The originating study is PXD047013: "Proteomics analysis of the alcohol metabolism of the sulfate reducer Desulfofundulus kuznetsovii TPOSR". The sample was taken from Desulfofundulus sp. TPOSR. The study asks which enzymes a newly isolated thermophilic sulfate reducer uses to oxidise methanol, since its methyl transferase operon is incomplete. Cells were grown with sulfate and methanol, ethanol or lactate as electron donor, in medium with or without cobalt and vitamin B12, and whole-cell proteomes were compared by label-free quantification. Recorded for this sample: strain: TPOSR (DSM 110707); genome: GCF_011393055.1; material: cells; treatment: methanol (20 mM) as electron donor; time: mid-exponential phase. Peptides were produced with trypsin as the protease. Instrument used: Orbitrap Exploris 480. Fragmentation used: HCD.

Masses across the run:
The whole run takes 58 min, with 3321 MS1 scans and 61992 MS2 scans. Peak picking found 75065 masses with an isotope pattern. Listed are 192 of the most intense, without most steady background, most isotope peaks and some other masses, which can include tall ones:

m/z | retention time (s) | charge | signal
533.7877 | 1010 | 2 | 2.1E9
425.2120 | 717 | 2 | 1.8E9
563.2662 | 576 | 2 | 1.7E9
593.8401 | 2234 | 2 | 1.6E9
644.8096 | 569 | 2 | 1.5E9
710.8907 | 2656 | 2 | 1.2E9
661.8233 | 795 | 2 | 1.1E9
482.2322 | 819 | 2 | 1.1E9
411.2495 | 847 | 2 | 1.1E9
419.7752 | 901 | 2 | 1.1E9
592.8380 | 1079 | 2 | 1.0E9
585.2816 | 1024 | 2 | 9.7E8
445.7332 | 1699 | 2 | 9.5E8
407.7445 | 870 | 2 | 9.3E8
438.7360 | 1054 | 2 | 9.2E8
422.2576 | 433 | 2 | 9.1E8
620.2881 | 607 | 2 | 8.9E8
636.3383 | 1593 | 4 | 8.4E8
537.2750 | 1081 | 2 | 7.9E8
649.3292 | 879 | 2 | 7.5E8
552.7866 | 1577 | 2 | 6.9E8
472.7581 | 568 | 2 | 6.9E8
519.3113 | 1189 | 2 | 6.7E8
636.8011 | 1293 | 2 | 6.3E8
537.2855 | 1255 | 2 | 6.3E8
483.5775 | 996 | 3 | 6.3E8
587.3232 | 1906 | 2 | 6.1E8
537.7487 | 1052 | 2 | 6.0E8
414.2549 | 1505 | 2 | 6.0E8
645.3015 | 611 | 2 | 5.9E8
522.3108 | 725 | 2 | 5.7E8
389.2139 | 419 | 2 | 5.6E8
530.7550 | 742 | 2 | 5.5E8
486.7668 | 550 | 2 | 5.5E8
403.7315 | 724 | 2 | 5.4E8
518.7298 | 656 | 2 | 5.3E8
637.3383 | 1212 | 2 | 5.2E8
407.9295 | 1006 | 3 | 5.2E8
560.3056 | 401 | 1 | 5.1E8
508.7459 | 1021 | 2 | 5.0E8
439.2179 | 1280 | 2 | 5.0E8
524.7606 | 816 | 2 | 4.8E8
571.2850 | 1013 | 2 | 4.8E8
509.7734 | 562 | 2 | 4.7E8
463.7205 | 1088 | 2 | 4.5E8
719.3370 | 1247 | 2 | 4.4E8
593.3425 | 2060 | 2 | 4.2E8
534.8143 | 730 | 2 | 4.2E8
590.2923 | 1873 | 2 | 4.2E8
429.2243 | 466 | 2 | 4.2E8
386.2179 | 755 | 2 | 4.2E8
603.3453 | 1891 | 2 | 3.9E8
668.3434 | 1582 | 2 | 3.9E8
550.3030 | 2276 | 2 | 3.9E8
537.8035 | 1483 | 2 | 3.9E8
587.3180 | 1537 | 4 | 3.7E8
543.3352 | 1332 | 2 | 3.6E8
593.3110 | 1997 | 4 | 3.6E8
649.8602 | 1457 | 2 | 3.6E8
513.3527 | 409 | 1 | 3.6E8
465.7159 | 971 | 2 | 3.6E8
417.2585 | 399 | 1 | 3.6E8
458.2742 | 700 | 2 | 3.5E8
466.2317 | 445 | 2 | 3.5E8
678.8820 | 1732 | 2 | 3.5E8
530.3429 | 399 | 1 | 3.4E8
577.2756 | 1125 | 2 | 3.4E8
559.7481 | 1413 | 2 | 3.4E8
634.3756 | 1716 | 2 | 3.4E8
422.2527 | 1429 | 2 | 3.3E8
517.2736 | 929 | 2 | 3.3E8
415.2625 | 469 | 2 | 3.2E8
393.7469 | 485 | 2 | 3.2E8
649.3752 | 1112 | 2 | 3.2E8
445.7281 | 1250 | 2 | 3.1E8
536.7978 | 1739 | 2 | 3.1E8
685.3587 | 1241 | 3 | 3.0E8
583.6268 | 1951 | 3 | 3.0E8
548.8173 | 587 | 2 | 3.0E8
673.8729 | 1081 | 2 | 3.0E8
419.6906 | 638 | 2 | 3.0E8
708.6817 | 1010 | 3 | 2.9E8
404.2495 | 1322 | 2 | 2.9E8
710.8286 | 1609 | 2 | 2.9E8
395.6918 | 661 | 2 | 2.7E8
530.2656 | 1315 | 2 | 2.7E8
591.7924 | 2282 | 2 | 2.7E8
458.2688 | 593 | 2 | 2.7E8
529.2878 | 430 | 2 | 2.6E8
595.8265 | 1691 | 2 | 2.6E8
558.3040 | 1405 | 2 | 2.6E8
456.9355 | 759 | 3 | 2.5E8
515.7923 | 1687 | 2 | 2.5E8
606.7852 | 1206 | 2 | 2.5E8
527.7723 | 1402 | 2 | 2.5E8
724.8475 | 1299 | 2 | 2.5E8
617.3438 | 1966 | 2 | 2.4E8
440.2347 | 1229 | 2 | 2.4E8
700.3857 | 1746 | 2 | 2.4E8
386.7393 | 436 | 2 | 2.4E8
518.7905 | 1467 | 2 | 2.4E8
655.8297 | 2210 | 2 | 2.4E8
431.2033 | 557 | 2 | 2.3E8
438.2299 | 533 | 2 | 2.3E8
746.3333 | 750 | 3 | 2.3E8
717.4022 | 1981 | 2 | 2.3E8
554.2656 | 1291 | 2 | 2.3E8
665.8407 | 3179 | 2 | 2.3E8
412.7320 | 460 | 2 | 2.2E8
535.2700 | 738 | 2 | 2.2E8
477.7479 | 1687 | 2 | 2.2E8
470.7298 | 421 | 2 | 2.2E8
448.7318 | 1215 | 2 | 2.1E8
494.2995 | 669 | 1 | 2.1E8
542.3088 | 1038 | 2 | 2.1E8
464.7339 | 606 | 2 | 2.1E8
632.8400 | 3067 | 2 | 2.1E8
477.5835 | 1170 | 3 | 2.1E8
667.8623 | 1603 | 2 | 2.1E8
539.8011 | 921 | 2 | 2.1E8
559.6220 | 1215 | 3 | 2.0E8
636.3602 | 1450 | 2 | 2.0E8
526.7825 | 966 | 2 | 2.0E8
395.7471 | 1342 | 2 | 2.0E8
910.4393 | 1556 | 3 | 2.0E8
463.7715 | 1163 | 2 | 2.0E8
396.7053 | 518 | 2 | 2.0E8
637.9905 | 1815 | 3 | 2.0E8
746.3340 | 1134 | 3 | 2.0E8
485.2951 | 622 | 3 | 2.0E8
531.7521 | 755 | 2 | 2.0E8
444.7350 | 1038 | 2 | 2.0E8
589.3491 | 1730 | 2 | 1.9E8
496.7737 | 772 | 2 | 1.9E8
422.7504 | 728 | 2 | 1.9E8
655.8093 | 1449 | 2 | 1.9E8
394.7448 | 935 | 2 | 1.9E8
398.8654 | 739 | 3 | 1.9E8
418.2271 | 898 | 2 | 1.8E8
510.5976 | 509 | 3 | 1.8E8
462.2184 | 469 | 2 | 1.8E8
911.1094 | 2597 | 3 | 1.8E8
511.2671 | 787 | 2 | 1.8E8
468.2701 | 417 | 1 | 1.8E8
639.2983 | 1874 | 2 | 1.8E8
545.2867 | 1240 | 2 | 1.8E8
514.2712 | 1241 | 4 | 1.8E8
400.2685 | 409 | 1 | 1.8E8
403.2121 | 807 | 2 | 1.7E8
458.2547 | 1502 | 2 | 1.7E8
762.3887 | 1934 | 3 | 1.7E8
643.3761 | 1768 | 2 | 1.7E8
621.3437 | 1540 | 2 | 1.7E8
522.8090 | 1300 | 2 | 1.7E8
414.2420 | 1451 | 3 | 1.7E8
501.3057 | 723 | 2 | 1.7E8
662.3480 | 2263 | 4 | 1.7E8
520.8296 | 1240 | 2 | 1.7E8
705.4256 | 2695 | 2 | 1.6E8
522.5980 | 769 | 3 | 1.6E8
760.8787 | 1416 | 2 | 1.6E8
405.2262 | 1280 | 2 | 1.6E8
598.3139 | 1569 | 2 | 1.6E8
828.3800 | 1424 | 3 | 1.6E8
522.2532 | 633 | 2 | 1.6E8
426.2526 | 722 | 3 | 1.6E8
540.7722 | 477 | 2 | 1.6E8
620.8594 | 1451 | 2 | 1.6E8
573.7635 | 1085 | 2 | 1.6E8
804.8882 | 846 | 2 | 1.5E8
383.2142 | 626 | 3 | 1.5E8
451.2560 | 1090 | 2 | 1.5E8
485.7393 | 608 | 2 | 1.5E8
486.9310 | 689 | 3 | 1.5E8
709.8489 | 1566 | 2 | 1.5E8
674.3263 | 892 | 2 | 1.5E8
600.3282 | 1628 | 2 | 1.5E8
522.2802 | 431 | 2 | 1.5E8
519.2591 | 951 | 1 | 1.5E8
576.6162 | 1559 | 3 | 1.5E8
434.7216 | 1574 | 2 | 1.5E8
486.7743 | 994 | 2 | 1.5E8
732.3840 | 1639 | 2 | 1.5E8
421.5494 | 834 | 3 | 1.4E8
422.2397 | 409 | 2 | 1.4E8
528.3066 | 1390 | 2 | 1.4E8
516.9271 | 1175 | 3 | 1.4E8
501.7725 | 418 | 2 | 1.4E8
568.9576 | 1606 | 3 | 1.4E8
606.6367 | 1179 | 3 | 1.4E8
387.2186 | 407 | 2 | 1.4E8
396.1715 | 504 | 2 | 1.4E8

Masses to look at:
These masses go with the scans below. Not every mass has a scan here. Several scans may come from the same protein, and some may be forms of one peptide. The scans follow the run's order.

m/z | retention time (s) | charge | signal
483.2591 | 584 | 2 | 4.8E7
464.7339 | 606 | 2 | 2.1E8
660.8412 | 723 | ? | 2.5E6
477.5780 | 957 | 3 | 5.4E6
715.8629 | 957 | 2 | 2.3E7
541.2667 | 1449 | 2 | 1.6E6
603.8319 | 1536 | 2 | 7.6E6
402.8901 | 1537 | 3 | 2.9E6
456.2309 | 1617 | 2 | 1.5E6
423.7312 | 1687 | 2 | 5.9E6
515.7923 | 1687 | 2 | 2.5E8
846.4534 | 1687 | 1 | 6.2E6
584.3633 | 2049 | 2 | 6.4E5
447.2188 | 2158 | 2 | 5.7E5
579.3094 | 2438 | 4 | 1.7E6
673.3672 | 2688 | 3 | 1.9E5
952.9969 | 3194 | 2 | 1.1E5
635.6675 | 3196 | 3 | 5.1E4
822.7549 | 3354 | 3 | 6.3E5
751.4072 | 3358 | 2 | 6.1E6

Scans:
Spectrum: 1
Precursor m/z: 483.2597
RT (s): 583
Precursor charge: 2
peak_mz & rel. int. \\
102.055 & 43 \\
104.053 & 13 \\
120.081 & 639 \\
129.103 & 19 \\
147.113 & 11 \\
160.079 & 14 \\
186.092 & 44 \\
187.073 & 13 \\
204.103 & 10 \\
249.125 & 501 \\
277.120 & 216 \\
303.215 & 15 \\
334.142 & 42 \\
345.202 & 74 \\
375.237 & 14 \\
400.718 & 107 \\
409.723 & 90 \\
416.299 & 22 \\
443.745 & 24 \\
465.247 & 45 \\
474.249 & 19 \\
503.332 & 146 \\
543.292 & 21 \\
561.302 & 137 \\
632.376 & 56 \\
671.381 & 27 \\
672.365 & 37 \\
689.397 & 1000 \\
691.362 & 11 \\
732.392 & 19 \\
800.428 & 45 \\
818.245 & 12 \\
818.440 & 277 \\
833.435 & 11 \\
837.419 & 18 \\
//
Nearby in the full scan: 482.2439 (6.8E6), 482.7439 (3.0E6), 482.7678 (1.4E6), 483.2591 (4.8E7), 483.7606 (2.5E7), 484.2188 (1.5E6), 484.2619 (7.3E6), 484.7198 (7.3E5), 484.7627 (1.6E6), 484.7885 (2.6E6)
Proposed peptide: FEGESIRK
Estimated probability: 99%
Other candidates: none found
Source protein: CO-methylating acetyl-CoA synthase (SAMN02745219_00980, A0A1M6DN89, Desulfofundulus thermosubterraneus)
Interpreted peaks: 147.11: y1 | 303.22: y2 | 416.30: y3 | 503.33: y4 | 632.38: y5 | 689.40: y6 | 345.20: y6(2+) | 818.44: y7 | 409.72: y7(2+) | 277.12: b2 | 334.14: b3 | 129.10: y1-H2O | 671.38: y6-H2O | 672.37: y6-NH3 | 800.43: y7-H2O | 400.72: y7-H2O(2+) | 249.13: a2 | 474.25: precursor-H2O(2+) | 187.07: EG internal | 102.06: immonium E | 120.08: immonium F

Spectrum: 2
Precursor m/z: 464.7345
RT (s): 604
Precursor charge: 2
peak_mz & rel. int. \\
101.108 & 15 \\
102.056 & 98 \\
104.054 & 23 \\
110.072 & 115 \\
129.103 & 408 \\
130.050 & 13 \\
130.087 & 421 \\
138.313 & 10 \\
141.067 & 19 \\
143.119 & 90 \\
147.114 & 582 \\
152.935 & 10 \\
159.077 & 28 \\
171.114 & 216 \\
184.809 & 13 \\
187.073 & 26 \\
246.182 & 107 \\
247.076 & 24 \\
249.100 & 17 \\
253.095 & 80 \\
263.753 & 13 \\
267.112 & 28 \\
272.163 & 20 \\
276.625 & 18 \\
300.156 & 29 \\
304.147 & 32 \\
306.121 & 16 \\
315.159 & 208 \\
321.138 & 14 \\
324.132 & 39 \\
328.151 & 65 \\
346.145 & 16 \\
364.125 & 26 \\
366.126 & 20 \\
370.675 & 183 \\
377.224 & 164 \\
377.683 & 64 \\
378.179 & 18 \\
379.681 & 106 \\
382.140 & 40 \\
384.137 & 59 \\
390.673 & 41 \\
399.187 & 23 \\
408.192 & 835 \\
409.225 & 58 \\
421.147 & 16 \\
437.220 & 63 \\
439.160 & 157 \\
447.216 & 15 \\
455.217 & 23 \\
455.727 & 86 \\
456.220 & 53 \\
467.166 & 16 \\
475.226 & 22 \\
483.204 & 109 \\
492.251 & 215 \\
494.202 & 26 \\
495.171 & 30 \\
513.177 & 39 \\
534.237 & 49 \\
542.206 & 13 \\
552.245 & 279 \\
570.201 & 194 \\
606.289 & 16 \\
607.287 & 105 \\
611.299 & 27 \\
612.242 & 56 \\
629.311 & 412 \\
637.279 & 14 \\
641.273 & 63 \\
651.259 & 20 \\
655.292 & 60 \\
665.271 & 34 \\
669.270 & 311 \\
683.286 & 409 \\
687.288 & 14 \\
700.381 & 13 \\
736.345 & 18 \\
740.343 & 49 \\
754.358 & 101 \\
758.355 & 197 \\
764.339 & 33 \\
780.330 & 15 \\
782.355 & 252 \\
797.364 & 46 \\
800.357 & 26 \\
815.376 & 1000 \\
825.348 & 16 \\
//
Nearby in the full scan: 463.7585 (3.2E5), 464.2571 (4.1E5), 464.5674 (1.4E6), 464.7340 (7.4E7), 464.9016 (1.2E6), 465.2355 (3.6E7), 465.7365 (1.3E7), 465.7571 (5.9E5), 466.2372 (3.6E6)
Proposed peptide: LGEHDMVK
Estimated probability: 99%
Other candidates: none found
Source protein: CO-methylating acetyl-CoA synthase (SAMN02745219_00980, A0A1M6DN89, Desulfofundulus thermosubterraneus)
Interpreted peaks: 147.11: y1 | 246.18: y2 | 377.22: y3 | 492.25: y4 | 629.31: y5 | 315.16: y5(2+) | 758.36: y6 | 379.68: y6(2+) | 815.38: y7 | 408.19: y7(2+) | 171.11: b2 | 300.16: b3 | 437.22: b4 | 552.25: b5 | 276.63: b5(2+) | 683.29: b6 | 782.36: b7 | 129.10: y1-H2O | 130.09: y1-NH3 | 475.23: y4-NH3 | 611.30: y5-H2O | 740.34: y6-H2O | 370.68: y6-H2O(2+) | 797.36: y7-H2O | 399.19: y7-H2O(2+) | 534.24: b5-H2O | 665.27: b6-H2O | 764.34: b7-H2O | 143.12: a2 | 272.16: a3 | 409.23: a4 | 655.29: a6 | 754.36: a7 | 455.73: precursor-H2O(2+) | 456.22: precursor-NH3(2+) | 159.08: GE-CO internal | 187.07: GE internal | 247.08: DM internal | 249.10: EH-H2O internal | 253.10: HD internal | 267.11: EH internal | 306.12: GEH-H2O internal | 324.13: GEH internal | 346.15: DMV internal | 364.13: EHD-H2O internal | 382.14: EHD internal | 384.14: HDM internal | 439.16: GEHD internal | 483.20: HDMV internal | 513.18: EHDM internal | 101.11: immonium K | 102.06: immonium E | 104.05: immonium M | 110.07: immonium H

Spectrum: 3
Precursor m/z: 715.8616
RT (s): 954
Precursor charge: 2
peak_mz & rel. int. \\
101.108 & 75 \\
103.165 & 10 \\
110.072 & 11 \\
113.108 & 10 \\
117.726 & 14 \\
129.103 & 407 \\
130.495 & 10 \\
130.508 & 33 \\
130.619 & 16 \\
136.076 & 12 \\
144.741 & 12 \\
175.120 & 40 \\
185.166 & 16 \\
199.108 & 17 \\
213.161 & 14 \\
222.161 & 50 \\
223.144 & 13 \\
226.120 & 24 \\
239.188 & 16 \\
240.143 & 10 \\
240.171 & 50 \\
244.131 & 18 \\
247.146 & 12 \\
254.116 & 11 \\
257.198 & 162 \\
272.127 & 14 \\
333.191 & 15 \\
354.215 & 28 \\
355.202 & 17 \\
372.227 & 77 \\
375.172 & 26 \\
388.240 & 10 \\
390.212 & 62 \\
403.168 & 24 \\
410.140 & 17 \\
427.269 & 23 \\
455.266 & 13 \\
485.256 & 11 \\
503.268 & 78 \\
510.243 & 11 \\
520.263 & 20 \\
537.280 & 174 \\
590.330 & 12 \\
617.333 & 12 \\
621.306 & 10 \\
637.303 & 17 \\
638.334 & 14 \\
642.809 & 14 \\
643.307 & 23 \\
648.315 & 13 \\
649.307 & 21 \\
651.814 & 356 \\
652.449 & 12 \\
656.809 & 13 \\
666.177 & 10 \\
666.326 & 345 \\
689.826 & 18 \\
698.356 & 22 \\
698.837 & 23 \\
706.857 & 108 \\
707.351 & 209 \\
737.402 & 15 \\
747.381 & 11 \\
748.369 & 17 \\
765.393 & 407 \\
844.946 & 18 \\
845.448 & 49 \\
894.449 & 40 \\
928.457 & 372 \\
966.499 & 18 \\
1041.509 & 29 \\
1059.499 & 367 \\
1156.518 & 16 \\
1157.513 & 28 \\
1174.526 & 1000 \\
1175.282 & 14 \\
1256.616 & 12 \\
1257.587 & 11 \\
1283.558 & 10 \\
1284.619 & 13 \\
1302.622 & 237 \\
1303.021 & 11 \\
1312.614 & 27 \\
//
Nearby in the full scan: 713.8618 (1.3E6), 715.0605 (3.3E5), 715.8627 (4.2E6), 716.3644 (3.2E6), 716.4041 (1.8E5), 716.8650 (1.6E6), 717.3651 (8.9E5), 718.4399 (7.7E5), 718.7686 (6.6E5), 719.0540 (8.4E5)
Proposed peptide: KKDMYVEFGGTR
Estimated probability: 99%
Other candidates: none found
Source protein: CO-methylating acetyl-CoA synthase (SAMN02745219_00980, A0A1M6DN89, Desulfofundulus thermosubterraneus)
Interpreted peaks: 175.12: y1 | 333.19: y3 | 390.21: y4 | 537.28: y5 | 928.46: y8 | 1059.50: y9 | 1174.53: y10 | 1302.62: y11 | 651.81: y11(2+) | 257.20: b2 | 372.23: b3 | 503.27: b4 | 666.33: b5 | 765.39: b6 | 894.45: b7 | 1041.51: b8 | 1256.62: b11 | 1156.52: y10-H2O | 1284.62: y11-H2O | 642.81: y11-H2O(2+) | 643.31: y11-NH3(2+) | 239.19: b2-H2O | 240.17: b2-NH3 | 354.22: b3-H2O | 355.20: b3-NH3 | 485.26: b4-H2O | 648.32: b5-H2O | 649.31: b5-NH3 | 748.37: b6-NH3 | 101.11: a1 | 638.33: a5 | 737.40: a6 | 706.86: precursor-H2O(2+) | 707.35: precursor-NH3(2+) | 244.13: KD internal | 375.17: KDM internal | 410.14: DMY internal | 136.08: immonium Y

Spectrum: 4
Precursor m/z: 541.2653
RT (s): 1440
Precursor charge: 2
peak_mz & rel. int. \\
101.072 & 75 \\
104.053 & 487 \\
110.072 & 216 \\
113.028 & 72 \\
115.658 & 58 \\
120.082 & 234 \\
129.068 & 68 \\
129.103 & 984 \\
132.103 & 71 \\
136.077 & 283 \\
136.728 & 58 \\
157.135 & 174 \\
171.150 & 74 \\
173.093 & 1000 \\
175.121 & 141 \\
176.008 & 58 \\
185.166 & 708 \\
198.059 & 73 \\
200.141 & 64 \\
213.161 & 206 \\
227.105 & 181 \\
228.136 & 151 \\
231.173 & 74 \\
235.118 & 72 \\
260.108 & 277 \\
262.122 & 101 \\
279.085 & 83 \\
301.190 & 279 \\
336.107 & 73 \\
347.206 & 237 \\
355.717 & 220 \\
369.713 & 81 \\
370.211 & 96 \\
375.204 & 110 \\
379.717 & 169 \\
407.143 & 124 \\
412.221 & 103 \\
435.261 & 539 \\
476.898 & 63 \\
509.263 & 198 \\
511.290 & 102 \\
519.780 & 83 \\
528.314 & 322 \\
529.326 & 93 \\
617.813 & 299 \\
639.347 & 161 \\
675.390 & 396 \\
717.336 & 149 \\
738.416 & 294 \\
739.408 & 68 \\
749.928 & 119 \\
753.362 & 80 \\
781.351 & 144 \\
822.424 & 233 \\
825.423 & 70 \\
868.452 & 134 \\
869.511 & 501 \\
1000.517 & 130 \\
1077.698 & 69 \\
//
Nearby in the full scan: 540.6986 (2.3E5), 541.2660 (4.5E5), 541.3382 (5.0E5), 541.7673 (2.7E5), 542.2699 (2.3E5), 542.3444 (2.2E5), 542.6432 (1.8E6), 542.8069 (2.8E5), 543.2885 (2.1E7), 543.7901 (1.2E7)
Proposed peptide: AGMM[+15.9949]FGGIKPG
Estimated probability: 99%
Other candidates: none found
Source protein: CO-methylating acetyl-CoA synthase (SAMN02745219_00980, A0A1M6DN89, Desulfofundulus thermosubterraneus)
Interpreted peaks: 173.09: y2 | 301.19: y3 | 528.31: y6 | 675.39: y7 | 822.42: y8 | 129.07: b2 | 260.11: b3 | 407.14: b4 | 781.35: b8 | 511.29: y6-NH3 | 101.07: a2 | 509.26: precursor-CH4SO(2+) | 228.14: GGI internal | 262.12: FGG internal | 336.11: GMM[+15.9949] internal | 375.20: FGGI internal | 104.05: immonium M | 120.08: immonium F

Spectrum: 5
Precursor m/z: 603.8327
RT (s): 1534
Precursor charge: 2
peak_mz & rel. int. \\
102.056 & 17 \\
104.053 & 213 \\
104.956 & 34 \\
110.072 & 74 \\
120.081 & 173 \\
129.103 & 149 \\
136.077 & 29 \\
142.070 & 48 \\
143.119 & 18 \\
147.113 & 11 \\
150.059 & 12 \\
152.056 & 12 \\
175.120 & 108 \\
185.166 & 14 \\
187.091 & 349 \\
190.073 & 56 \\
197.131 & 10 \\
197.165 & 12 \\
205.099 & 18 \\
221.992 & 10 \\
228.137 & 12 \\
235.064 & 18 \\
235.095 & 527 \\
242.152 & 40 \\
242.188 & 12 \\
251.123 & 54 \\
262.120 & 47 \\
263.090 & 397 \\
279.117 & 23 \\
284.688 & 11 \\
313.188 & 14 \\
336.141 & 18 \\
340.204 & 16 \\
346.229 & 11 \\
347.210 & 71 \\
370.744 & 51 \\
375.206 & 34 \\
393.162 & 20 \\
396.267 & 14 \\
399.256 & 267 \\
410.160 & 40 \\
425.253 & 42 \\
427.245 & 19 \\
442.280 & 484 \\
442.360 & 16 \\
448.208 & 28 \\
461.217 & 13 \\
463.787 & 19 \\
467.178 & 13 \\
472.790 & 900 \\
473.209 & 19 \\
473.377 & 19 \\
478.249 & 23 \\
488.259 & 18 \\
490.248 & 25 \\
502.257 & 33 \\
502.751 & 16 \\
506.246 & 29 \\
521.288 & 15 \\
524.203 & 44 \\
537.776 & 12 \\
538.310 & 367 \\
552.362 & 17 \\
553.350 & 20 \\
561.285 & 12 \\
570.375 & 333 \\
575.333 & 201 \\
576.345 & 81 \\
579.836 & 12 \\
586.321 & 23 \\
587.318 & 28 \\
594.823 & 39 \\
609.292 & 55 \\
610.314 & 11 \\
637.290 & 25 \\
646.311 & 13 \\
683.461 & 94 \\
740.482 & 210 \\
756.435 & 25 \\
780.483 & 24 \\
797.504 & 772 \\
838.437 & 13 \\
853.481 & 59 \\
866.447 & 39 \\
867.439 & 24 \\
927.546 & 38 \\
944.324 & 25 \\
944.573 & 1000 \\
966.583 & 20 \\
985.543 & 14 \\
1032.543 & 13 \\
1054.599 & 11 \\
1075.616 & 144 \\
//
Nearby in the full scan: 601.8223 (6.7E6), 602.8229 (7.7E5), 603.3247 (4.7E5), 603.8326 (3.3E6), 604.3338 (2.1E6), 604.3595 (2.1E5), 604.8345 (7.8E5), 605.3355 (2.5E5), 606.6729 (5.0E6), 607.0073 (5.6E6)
Proposed peptide: MMFGGIKPGLR
Estimated probability: 99%
Other candidates: none found
Source protein: CO-methylating acetyl-CoA synthase (SAMN02745219_00980, A0A1M6DN89, Desulfofundulus thermosubterraneus)
Interpreted peaks: 175.12: y1 | 442.28: y4 | 570.38: y5 | 683.46: y6 | 740.48: y7 | 370.74: y7(2+) | 797.50: y8 | 399.26: y8(2+) | 944.57: y9 | 472.79: y9(2+) | 1075.62: y10 | 538.31: y10(2+) | 263.09: b2 | 410.16: b3 | 467.18: b4 | 524.20: b5 | 637.29: b6 | 1032.54: b10 | 425.25: y4-NH3 | 553.35: y5-NH3 | 780.48: y8-NH3 | 927.55: y9-NH3 | 235.10: a2 | 609.29: a6 | 594.82: precursor-H2O(2+) | 205.10: FG internal | 228.14: GGI internal | 242.19: IK internal | 251.12: MF-CO internal | 262.12: FGG internal | 279.12: MF internal | 336.14: MFG internal | 375.21: FGGI internal | 393.16: MFGG internal | 104.05: immonium M | 120.08: immonium F

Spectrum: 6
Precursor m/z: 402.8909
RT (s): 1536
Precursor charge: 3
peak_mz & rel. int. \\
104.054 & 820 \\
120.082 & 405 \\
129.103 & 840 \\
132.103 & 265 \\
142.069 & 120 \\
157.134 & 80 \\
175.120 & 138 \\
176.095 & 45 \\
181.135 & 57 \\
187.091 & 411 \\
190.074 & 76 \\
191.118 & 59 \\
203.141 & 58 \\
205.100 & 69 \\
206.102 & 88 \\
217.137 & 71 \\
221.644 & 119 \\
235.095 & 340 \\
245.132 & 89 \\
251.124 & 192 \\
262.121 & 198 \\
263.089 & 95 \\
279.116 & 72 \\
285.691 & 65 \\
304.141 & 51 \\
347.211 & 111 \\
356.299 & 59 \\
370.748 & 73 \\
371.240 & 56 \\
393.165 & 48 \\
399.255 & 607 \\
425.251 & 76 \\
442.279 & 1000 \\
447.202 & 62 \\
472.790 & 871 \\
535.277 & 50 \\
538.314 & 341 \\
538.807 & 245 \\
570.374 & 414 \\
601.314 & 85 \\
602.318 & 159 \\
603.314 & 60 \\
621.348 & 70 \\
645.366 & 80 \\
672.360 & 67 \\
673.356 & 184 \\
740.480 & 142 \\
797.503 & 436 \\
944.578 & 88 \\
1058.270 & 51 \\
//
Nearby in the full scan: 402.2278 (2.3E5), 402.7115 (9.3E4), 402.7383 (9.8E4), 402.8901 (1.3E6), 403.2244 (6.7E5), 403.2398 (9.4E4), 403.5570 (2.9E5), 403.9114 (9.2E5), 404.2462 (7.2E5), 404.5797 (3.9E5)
The same neutral mass as scan 5, at another charge and at about the same time. The peaks in common include scan 5's y5, y7, y7(2+), y8, y8(2+), y9, y9(2+) and y10(2+).
Proposed peptide: MMFGGIKPGLR
Estimated probability: 99%
Other candidates: none found
Source protein: CO-methylating acetyl-CoA synthase (SAMN02745219_00980, A0A1M6DN89, Desulfofundulus thermosubterraneus)
Interpreted peaks: 175.12: y1 | 442.28: y4 | 221.64: y4(2+) | 570.37: y5 | 285.69: y5(2+) | 740.48: y7 | 370.75: y7(2+) | 797.50: y8 | 399.26: y8(2+) | 944.58: y9 | 472.79: y9(2+) | 538.31: y10(2+) | 263.09: b2 | 425.25: y4-NH3 | 235.10: a2 | 205.10: FG internal | 251.12: MF-CO internal | 262.12: FGG internal | 279.12: MF internal | 104.05: immonium M | 120.08: immonium F

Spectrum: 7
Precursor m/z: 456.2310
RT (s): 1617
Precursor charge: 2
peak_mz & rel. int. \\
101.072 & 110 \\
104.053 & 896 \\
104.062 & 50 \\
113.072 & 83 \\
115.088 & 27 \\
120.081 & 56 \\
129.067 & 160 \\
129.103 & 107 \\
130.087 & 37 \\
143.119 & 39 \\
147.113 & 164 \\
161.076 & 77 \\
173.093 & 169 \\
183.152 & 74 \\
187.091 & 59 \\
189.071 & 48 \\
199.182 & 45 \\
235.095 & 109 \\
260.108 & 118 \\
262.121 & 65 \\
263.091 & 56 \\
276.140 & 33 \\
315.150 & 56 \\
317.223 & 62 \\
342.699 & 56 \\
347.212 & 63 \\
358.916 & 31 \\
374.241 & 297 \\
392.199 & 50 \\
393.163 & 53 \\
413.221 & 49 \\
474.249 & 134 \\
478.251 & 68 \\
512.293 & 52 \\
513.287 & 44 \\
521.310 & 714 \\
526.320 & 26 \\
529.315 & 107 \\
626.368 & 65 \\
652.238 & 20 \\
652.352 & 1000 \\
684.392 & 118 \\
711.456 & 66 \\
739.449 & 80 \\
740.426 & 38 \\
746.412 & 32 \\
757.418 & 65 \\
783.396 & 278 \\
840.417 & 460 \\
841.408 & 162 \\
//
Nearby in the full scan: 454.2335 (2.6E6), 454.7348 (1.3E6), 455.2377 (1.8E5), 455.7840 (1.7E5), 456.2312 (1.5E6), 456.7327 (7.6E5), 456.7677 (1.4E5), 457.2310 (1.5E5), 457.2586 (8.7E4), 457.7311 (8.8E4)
Compared with scan 4, this peptide measures about 170.07 Da lighter. Recurring here: scan 4's b2 and b3. Moved by the same mass: that scan's y8 to 652.35 (y6 here).
Proposed peptide: AGMMFGGIK
Estimated probability: 99%
Other candidates: none found
Source protein: CO-methylating acetyl-CoA synthase (SAMN02745219_00980, A0A1M6DN89, Desulfofundulus thermosubterraneus)
Interpreted peaks: 147.11: y1 | 317.22: y3 | 374.24: y4 | 521.31: y5 | 652.35: y6 | 783.40: y7 | 392.20: y7(2+) | 840.42: y8 | 129.07: b2 | 260.11: b3 | 129.10: y1-H2O | 130.09: y1-NH3 | 101.07: a2 | 161.08: GM-CO internal | 189.07: GM internal | 235.10: MM-CO internal | 262.12: FGG internal | 263.09: MM internal | 393.16: MFGG internal | 104.05: immonium M | 120.08: immonium F

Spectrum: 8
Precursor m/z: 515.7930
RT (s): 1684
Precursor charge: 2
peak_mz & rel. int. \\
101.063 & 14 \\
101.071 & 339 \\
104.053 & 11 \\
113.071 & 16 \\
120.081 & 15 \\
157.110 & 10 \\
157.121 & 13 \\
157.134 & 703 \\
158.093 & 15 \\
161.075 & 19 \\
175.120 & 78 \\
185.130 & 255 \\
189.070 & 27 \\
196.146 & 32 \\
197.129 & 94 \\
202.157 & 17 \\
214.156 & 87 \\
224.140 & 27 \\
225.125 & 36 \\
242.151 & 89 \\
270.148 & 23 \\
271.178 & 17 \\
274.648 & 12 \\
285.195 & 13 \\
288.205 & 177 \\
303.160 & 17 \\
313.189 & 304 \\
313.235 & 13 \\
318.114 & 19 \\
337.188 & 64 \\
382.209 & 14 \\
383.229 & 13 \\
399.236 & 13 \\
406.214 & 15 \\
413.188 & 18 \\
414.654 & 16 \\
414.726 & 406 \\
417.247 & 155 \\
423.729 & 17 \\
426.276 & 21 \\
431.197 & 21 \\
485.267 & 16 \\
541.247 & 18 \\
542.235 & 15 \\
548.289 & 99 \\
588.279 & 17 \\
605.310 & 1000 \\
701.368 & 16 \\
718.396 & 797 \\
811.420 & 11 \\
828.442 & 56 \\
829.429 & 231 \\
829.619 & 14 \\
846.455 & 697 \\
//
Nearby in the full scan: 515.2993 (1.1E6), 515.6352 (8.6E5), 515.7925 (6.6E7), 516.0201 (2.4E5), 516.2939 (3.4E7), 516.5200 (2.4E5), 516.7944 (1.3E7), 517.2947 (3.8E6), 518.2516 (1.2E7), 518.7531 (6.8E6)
Proposed peptide: AIQLGMELR
Estimated probability: 99%
Other candidates: none found
Source protein: CO-methylating acetyl-CoA synthase (SAMN02745219_00980, A0A1M6DN89, Desulfofundulus thermosubterraneus)
Interpreted peaks: 175.12: y1 | 288.21: y2 | 417.25: y3 | 548.29: y4 | 274.65: y4(2+) | 605.31: y5 | 303.16: y5(2+) | 718.40: y6 | 846.46: y7 | 423.73: y7(2+) | 185.13: b2 | 313.19: b3 | 426.28: b4 | 157.11: y1-H2O | 158.09: y1-NH3 | 271.18: y2-NH3 | 399.24: y3-H2O | 588.28: y5-NH3 | 701.37: y6-NH3 | 828.44: y7-H2O | 829.43: y7-NH3 | 414.73: y7-H2O(2+) | 157.13: a2 | 285.20: a3 | 161.08: GM-CO internal | 189.07: GM internal | 214.16: IQ-CO internal | 242.15: IQ internal | 318.11: GME internal | 431.20: LGME internal | 101.07: immonium Q | 104.05: immonium M

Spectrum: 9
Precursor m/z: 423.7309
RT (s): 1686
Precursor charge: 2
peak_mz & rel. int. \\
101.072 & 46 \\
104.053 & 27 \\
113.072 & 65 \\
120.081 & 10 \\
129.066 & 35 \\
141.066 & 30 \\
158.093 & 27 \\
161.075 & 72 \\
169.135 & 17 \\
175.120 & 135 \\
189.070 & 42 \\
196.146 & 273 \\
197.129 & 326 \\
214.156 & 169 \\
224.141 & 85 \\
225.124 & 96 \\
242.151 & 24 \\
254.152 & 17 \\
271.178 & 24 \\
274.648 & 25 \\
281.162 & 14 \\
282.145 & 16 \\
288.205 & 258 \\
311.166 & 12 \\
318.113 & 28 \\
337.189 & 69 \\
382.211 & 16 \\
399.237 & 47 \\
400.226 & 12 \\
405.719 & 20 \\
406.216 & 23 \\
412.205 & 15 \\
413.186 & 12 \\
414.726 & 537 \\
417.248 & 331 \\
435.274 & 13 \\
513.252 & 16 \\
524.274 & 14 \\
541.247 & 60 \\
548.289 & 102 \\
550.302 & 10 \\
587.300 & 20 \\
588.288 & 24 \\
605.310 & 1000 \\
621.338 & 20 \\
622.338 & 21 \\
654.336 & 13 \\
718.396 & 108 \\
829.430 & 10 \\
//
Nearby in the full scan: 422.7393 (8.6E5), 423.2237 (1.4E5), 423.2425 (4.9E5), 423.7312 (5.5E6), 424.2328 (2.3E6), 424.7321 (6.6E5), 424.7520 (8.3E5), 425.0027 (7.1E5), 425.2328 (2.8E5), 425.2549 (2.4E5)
Against scan 8, the neutral mass is about 184.12 Da lighter. The two peak together, so the shorter may have broken off the longer in the ion source. The peaks in common include scan 8's y1, y2, y3, y4, y4(2+), y5 and y6. Moved by the same mass: that scan's b4 to 242.15 (b2 here).
Proposed peptide: QLGMELR
Estimated probability: 99%
Other candidates: none found
Source protein: CO-methylating acetyl-CoA synthase (SAMN02745219_00980, A0A1M6DN89, Desulfofundulus thermosubterraneus)
Interpreted peaks: 175.12: y1 | 288.21: y2 | 417.25: y3 | 548.29: y4 | 274.65: y4(2+) | 605.31: y5 | 718.40: y6 | 242.15: b2 | 158.09: y1-NH3 | 399.24: y3-H2O | 587.30: y5-H2O | 588.29: y5-NH3 | 224.14: b2-H2O | 225.12: b2-NH3 | 281.16: b3-H2O | 282.15: b3-NH3 | 412.21: b4-H2O | 413.19: b4-NH3 | 541.25: b5-H2O | 654.34: b6-H2O | 101.07: a1 | 214.16: a2 | 271.18: a3 | 414.73: precursor-H2O(2+) | 161.08: GM-CO internal | 189.07: GM internal | 318.11: GME internal | 104.05: immonium M

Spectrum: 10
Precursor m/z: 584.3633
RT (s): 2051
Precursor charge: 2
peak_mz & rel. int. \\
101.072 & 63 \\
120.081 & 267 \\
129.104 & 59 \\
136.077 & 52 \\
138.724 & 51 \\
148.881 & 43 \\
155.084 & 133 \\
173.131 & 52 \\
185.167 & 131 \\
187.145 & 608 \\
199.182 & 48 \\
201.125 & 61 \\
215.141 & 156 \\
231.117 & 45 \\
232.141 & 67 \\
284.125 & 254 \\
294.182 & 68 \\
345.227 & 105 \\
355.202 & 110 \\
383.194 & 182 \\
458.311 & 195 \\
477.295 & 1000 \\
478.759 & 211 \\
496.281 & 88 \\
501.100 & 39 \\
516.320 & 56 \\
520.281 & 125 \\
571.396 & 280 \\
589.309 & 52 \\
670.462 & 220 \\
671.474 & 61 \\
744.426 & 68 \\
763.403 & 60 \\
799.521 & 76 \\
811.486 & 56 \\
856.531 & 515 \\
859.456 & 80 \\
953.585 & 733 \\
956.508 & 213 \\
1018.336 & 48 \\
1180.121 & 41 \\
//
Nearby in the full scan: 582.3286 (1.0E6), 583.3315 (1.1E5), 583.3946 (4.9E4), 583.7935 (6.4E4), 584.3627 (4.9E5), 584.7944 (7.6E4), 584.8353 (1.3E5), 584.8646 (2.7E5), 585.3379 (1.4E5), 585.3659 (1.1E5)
Proposed peptide: TIPGEVLILGR
Estimated probability: 99%
Other candidates: none found
Source protein: CO-methylating acetyl-CoA synthase (SAMN02745219_00980, A0A1M6DN89, Desulfofundulus thermosubterraneus)
Interpreted peaks: 232.14: y2 | 345.23: y3 | 458.31: y4 | 571.40: y5 | 670.46: y6 | 856.53: y8 | 953.59: y9 | 477.30: y9(2+) | 215.14: b2 | 294.18: b3-H2O | 187.15: a2 | 155.08: PG internal | 284.13: PGE internal | 383.19: PGEV internal | 496.28: PGEVL internal

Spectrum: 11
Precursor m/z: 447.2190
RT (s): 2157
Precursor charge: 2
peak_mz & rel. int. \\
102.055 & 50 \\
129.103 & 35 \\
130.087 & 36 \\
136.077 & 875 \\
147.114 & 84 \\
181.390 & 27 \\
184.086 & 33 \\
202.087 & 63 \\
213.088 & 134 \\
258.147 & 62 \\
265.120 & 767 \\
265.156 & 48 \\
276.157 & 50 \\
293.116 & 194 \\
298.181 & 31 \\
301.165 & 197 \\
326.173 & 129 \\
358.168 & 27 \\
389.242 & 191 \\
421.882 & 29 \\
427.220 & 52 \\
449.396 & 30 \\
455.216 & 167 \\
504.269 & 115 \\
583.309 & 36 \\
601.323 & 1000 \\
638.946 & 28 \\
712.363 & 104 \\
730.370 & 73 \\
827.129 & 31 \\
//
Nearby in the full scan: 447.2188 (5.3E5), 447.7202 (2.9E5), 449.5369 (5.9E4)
Proposed peptide: YEPDLEK
Estimated probability: 99%
Other candidates: none found
Source protein: CO-methylating acetyl-CoA synthase (SAMN02745219_00980, A0A1M6DN89, Desulfofundulus thermosubterraneus)
Interpreted peaks: 147.11: y1 | 276.16: y2 | 389.24: y3 | 504.27: y4 | 601.32: y5 | 301.17: y5(2+) | 730.37: y6 | 293.12: b2 | 129.10: y1-H2O | 130.09: y1-NH3 | 258.15: y2-H2O | 583.31: y5-H2O | 265.12: a2 | 213.09: PD internal | 326.17: PDL internal | 455.22: EPDL internal | 102.06: immonium E | 136.08: immonium Y

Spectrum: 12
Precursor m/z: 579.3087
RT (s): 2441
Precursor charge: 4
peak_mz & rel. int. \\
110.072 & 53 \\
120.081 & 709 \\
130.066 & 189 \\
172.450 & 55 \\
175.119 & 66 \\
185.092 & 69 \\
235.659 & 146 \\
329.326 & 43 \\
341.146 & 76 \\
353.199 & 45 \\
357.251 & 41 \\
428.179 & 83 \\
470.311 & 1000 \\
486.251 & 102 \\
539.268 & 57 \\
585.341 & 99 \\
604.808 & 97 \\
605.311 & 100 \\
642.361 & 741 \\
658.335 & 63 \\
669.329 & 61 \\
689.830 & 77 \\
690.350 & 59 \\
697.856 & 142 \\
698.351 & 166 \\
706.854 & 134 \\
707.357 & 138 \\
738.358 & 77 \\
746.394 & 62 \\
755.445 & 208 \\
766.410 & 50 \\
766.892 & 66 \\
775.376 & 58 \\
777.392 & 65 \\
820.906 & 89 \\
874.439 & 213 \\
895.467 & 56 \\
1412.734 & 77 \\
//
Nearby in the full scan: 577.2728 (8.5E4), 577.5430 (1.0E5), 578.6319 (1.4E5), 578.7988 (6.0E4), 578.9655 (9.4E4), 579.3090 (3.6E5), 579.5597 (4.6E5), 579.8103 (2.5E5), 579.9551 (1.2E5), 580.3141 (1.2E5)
Proposed peptide: SPENPLHVPPWTGFIGDPVVR
Estimated probability: 99%
Other candidates: none found
Source protein: CO-methylating acetyl-CoA synthase (SAMN02745219_00980, A0A1M6DN89, Desulfofundulus thermosubterraneus)
Interpreted peaks: 175.12: y1 | 470.31: y4 | 235.66: y4(2+) | 585.34: y5 | 642.36: y6 | 755.45: y7 | 185.09: b2 | 428.18: b4 | 775.38: b7 | 874.44: b8 | 486.25: b9(2+) | 706.85: b13(2+) | 697.86: b13-H2O(2+) | 341.15: PEN internal | 110.07: immonium H | 120.08: immonium F | 698.35: b13-H2O(2+) iso1 | 707.36: b13(2+) iso1

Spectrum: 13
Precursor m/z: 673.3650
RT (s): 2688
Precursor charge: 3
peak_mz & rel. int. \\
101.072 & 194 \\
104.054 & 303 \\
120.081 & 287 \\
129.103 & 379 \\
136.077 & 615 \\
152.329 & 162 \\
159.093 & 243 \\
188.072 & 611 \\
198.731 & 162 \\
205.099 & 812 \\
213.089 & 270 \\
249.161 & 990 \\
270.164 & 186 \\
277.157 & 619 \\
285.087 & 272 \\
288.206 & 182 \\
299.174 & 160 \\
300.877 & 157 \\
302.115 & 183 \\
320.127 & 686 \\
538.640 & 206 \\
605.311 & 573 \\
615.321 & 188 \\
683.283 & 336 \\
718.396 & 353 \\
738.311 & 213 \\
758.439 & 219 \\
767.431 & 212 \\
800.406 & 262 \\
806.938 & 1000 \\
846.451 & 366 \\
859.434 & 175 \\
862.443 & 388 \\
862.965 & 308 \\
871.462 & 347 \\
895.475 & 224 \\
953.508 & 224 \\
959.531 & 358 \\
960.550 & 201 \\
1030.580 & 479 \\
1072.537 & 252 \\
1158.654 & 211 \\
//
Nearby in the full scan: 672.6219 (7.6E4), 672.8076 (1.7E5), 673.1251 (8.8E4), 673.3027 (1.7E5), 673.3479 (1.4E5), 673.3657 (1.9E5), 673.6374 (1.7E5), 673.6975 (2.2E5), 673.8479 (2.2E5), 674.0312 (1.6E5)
Against scan 8, the neutral mass is about 987.50 Da heavier. Shared peaks include scan 8's y2, y5, y6 and y7.
Proposed peptide: IYEPDLEKAIQLGMELR
Estimated probability: 99%
Other candidates: none found
Source protein: CO-methylating acetyl-CoA synthase (SAMN02745219_00980, A0A1M6DN89, Desulfofundulus thermosubterraneus)
Interpreted peaks: 288.21: y2 | 605.31: y5 | 718.40: y6 | 846.45: y7 | 959.53: y8 | 1030.58: y9 | 1158.65: y10 | 806.94: y14(2+) | 871.46: y15(2+) | 277.16: b2 | 862.44: y15-H2O(2+) | 862.97: y15-NH3(2+) | 249.16: a2 | 213.09: PD internal | 299.17: QLG internal | 101.07: immonium Q | 104.05: immonium M | 136.08: immonium Y

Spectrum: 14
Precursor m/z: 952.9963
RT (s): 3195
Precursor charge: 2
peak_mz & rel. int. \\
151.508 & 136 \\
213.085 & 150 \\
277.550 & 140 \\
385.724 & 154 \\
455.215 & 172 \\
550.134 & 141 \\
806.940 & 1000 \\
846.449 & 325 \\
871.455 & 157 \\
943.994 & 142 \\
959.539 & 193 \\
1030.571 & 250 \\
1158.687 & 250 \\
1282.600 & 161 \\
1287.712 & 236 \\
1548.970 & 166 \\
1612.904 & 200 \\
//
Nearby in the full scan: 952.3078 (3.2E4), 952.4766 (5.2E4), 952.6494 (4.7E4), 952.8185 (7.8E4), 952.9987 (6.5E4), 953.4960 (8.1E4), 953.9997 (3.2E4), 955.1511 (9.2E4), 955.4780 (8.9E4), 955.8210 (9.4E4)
Against scan 13, the neutral mass is about 113.10 Da lighter. Shared peaks include scan 13's y7, y8, y9, y14(2+) and y15(2+).
Proposed peptide: YEPDLEKAIQLGMELR
Estimated probability: 90%
Other candidates: none found
Source protein: CO-methylating acetyl-CoA synthase (SAMN02745219_00980, A0A1M6DN89, Desulfofundulus thermosubterraneus)
Interpreted peaks: 846.45: y7 | 959.54: y8 | 1030.57: y9 | 1158.69: y10 | 1287.71: y11 | 1612.90: y14 | 806.94: y14(2+) | 871.46: y15(2+) | 943.99: precursor-H2O(2+) | 213.09: PD internal | 455.22: EPDL internal

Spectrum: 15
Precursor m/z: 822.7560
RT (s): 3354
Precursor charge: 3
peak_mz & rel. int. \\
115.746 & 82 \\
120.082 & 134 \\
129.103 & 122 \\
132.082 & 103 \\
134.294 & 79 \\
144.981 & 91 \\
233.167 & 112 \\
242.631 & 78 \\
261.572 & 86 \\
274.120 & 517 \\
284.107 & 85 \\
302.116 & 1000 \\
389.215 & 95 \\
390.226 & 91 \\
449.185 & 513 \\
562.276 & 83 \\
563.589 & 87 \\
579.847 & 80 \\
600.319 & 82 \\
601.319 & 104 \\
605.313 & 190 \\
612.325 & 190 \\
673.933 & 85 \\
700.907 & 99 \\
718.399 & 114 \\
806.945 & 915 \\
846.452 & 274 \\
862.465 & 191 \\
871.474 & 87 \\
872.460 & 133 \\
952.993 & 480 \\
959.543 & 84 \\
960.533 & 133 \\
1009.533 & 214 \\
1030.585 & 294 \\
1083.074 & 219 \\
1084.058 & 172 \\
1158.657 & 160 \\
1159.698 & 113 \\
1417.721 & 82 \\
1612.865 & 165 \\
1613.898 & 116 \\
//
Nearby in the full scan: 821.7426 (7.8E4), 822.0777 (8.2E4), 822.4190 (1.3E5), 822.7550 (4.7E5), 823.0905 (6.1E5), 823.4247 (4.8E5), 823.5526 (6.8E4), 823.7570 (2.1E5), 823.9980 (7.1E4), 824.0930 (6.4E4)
Relative to scan 13, this peptide measures about 448.17 Da heavier. Recurring here: that scan's y5, y6, y7, y8, y9, y10, y14(2+) and y15(2+).
Proposed peptide: DWFIYEPDLEKAIQLGMELR
Estimated probability: 99%
Other candidates: none found
Source protein: CO-methylating acetyl-CoA synthase (SAMN02745219_00980, A0A1M6DN89, Desulfofundulus thermosubterraneus)
Interpreted peaks: 605.31: y5 | 718.40: y6 | 846.45: y7 | 959.54: y8 | 1030.59: y9 | 1158.66: y10 | 579.85: y10(2+) | 700.91: y12(2+) | 1612.87: y14 | 806.95: y14(2+) | 871.47: y15(2+) | 952.99: y16(2+) | 1009.53: y17(2+) | 1083.07: y18(2+) | 302.12: b2 | 449.19: b3 | 562.28: b4 | 862.47: y15-H2O(2+) | 284.11: b2-H2O | 274.12: a2 | 120.08: immonium F

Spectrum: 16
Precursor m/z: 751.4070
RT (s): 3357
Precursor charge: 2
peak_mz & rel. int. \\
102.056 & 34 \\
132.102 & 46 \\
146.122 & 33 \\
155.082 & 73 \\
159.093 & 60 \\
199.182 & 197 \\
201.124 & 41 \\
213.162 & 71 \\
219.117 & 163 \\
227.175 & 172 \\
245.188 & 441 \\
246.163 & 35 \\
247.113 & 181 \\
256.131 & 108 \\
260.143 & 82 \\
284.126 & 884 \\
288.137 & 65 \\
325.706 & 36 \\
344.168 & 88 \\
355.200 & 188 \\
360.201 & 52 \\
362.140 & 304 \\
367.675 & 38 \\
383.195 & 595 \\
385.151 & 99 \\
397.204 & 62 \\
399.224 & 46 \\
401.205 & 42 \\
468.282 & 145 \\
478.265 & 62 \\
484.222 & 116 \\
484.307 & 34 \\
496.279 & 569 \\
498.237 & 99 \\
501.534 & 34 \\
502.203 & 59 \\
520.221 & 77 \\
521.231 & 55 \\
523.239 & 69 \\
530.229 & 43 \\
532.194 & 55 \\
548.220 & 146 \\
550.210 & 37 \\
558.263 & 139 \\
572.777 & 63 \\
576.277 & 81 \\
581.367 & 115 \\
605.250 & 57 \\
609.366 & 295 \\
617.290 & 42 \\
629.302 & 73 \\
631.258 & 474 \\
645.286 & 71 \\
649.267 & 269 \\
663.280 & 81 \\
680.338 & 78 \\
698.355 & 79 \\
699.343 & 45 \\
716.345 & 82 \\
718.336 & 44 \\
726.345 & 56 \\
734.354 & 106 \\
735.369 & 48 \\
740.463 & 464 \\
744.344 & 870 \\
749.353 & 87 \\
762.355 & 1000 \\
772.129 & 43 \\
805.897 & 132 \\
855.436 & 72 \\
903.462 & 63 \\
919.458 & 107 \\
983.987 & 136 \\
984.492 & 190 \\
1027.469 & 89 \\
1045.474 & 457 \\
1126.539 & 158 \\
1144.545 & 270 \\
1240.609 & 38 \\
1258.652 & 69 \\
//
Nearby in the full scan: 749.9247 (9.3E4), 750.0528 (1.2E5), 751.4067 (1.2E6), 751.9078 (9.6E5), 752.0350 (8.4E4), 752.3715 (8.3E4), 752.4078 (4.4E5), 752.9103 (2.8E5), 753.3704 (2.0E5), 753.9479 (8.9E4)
Proposed peptide: M[+15.9949]VDWTIPGEVLIL
Estimated probability: 99%
Other candidates: none found
Source protein: CO-methylating acetyl-CoA synthase (SAMN02745219_00980, A0A1M6DN89, Desulfofundulus thermosubterraneus)
Interpreted peaks: 132.10: y1 | 245.19: y2 | 740.46: y7 | 247.11: b2 | 362.14: b3 | 548.22: b4 | 649.27: b5 | 762.36: b6 | 1045.47: b9 | 1144.55: b10 | 227.18: y2-H2O | 484.22: b4-CH4SO | 631.26: b5-H2O | 698.36: b6-CH4SO | 744.34: b6-H2O | 1027.47: b9-H2O | 1126.54: b10-H2O | 219.12: a2 | 155.08: PG internal | 213.16: VL internal | 260.14: WT-CO internal | 284.13: PGE internal | 288.14: WT internal | 383.20: PGEV internal | 399.22: GEVL internal | 496.28: PGEVL internal | 609.37: PGEVLI internal | 102.06: immonium E | 159.09: immonium W

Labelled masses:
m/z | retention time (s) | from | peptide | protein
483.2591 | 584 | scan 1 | FEGESIRK | CO-methylating acetyl-CoA synthase (A0A1M6DN89)
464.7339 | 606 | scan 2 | LGEHDMVK | CO-methylating acetyl-CoA synthase (A0A1M6DN89)
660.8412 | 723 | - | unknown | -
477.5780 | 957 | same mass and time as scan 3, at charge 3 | KKDMYVEFGGTR | CO-methylating acetyl-CoA synthase (A0A1M6DN89)
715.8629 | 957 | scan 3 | KKDMYVEFGGTR | CO-methylating acetyl-CoA synthase (A0A1M6DN89)
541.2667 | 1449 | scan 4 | AGMM[+15.9949]FGGIKPG | CO-methylating acetyl-CoA synthase (A0A1M6DN89)
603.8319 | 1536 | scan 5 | MMFGGIKPGLR | CO-methylating acetyl-CoA synthase (A0A1M6DN89)
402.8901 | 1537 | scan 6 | MMFGGIKPGLR | CO-methylating acetyl-CoA synthase (A0A1M6DN89)
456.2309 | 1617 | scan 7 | AGMMFGGIK | CO-methylating acetyl-CoA synthase (A0A1M6DN89)
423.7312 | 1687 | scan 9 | QLGMELR | CO-methylating acetyl-CoA synthase (A0A1M6DN89)
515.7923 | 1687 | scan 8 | AIQLGMELR | CO-methylating acetyl-CoA synthase (A0A1M6DN89)
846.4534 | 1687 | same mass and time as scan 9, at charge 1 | QLGMELR | CO-methylating acetyl-CoA synthase (A0A1M6DN89)
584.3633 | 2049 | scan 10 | TIPGEVLILGR | CO-methylating acetyl-CoA synthase (A0A1M6DN89)
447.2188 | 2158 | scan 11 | YEPDLEK | CO-methylating acetyl-CoA synthase (A0A1M6DN89)
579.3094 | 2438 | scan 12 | SPENPLHVPPWTGFIGDPVVR | CO-methylating acetyl-CoA synthase (A0A1M6DN89)
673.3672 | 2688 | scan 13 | IYEPDLEKAIQLGMELR | CO-methylating acetyl-CoA synthase (A0A1M6DN89)
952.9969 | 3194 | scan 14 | YEPDLEKAIQLGMELR | CO-methylating acetyl-CoA synthase (A0A1M6DN89)
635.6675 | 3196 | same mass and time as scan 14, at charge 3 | YEPDLEKAIQLGMELR | CO-methylating acetyl-CoA synthase (A0A1M6DN89)
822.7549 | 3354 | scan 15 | DWFIYEPDLEKAIQLGMELR | CO-methylating acetyl-CoA synthase (A0A1M6DN89)
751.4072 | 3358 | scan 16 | M[+15.9949]VDWTIPGEVLIL | CO-methylating acetyl-CoA synthase (A0A1M6DN89)

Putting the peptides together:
- Scans 1, 2, 3, 4, 5, 6, 7, 8, 9, 10, 11, 12, 13, 14, 15 and 16: 15 peptides of CO-methylating acetyl-CoA synthase (SAMN02745219_00980, A0A1M6DN89, Desulfofundulus thermosubterraneus). These scans cover residues 125-145, 151-165, 228-240, 258-265, 293-312 and 331-349 of its 732 residues.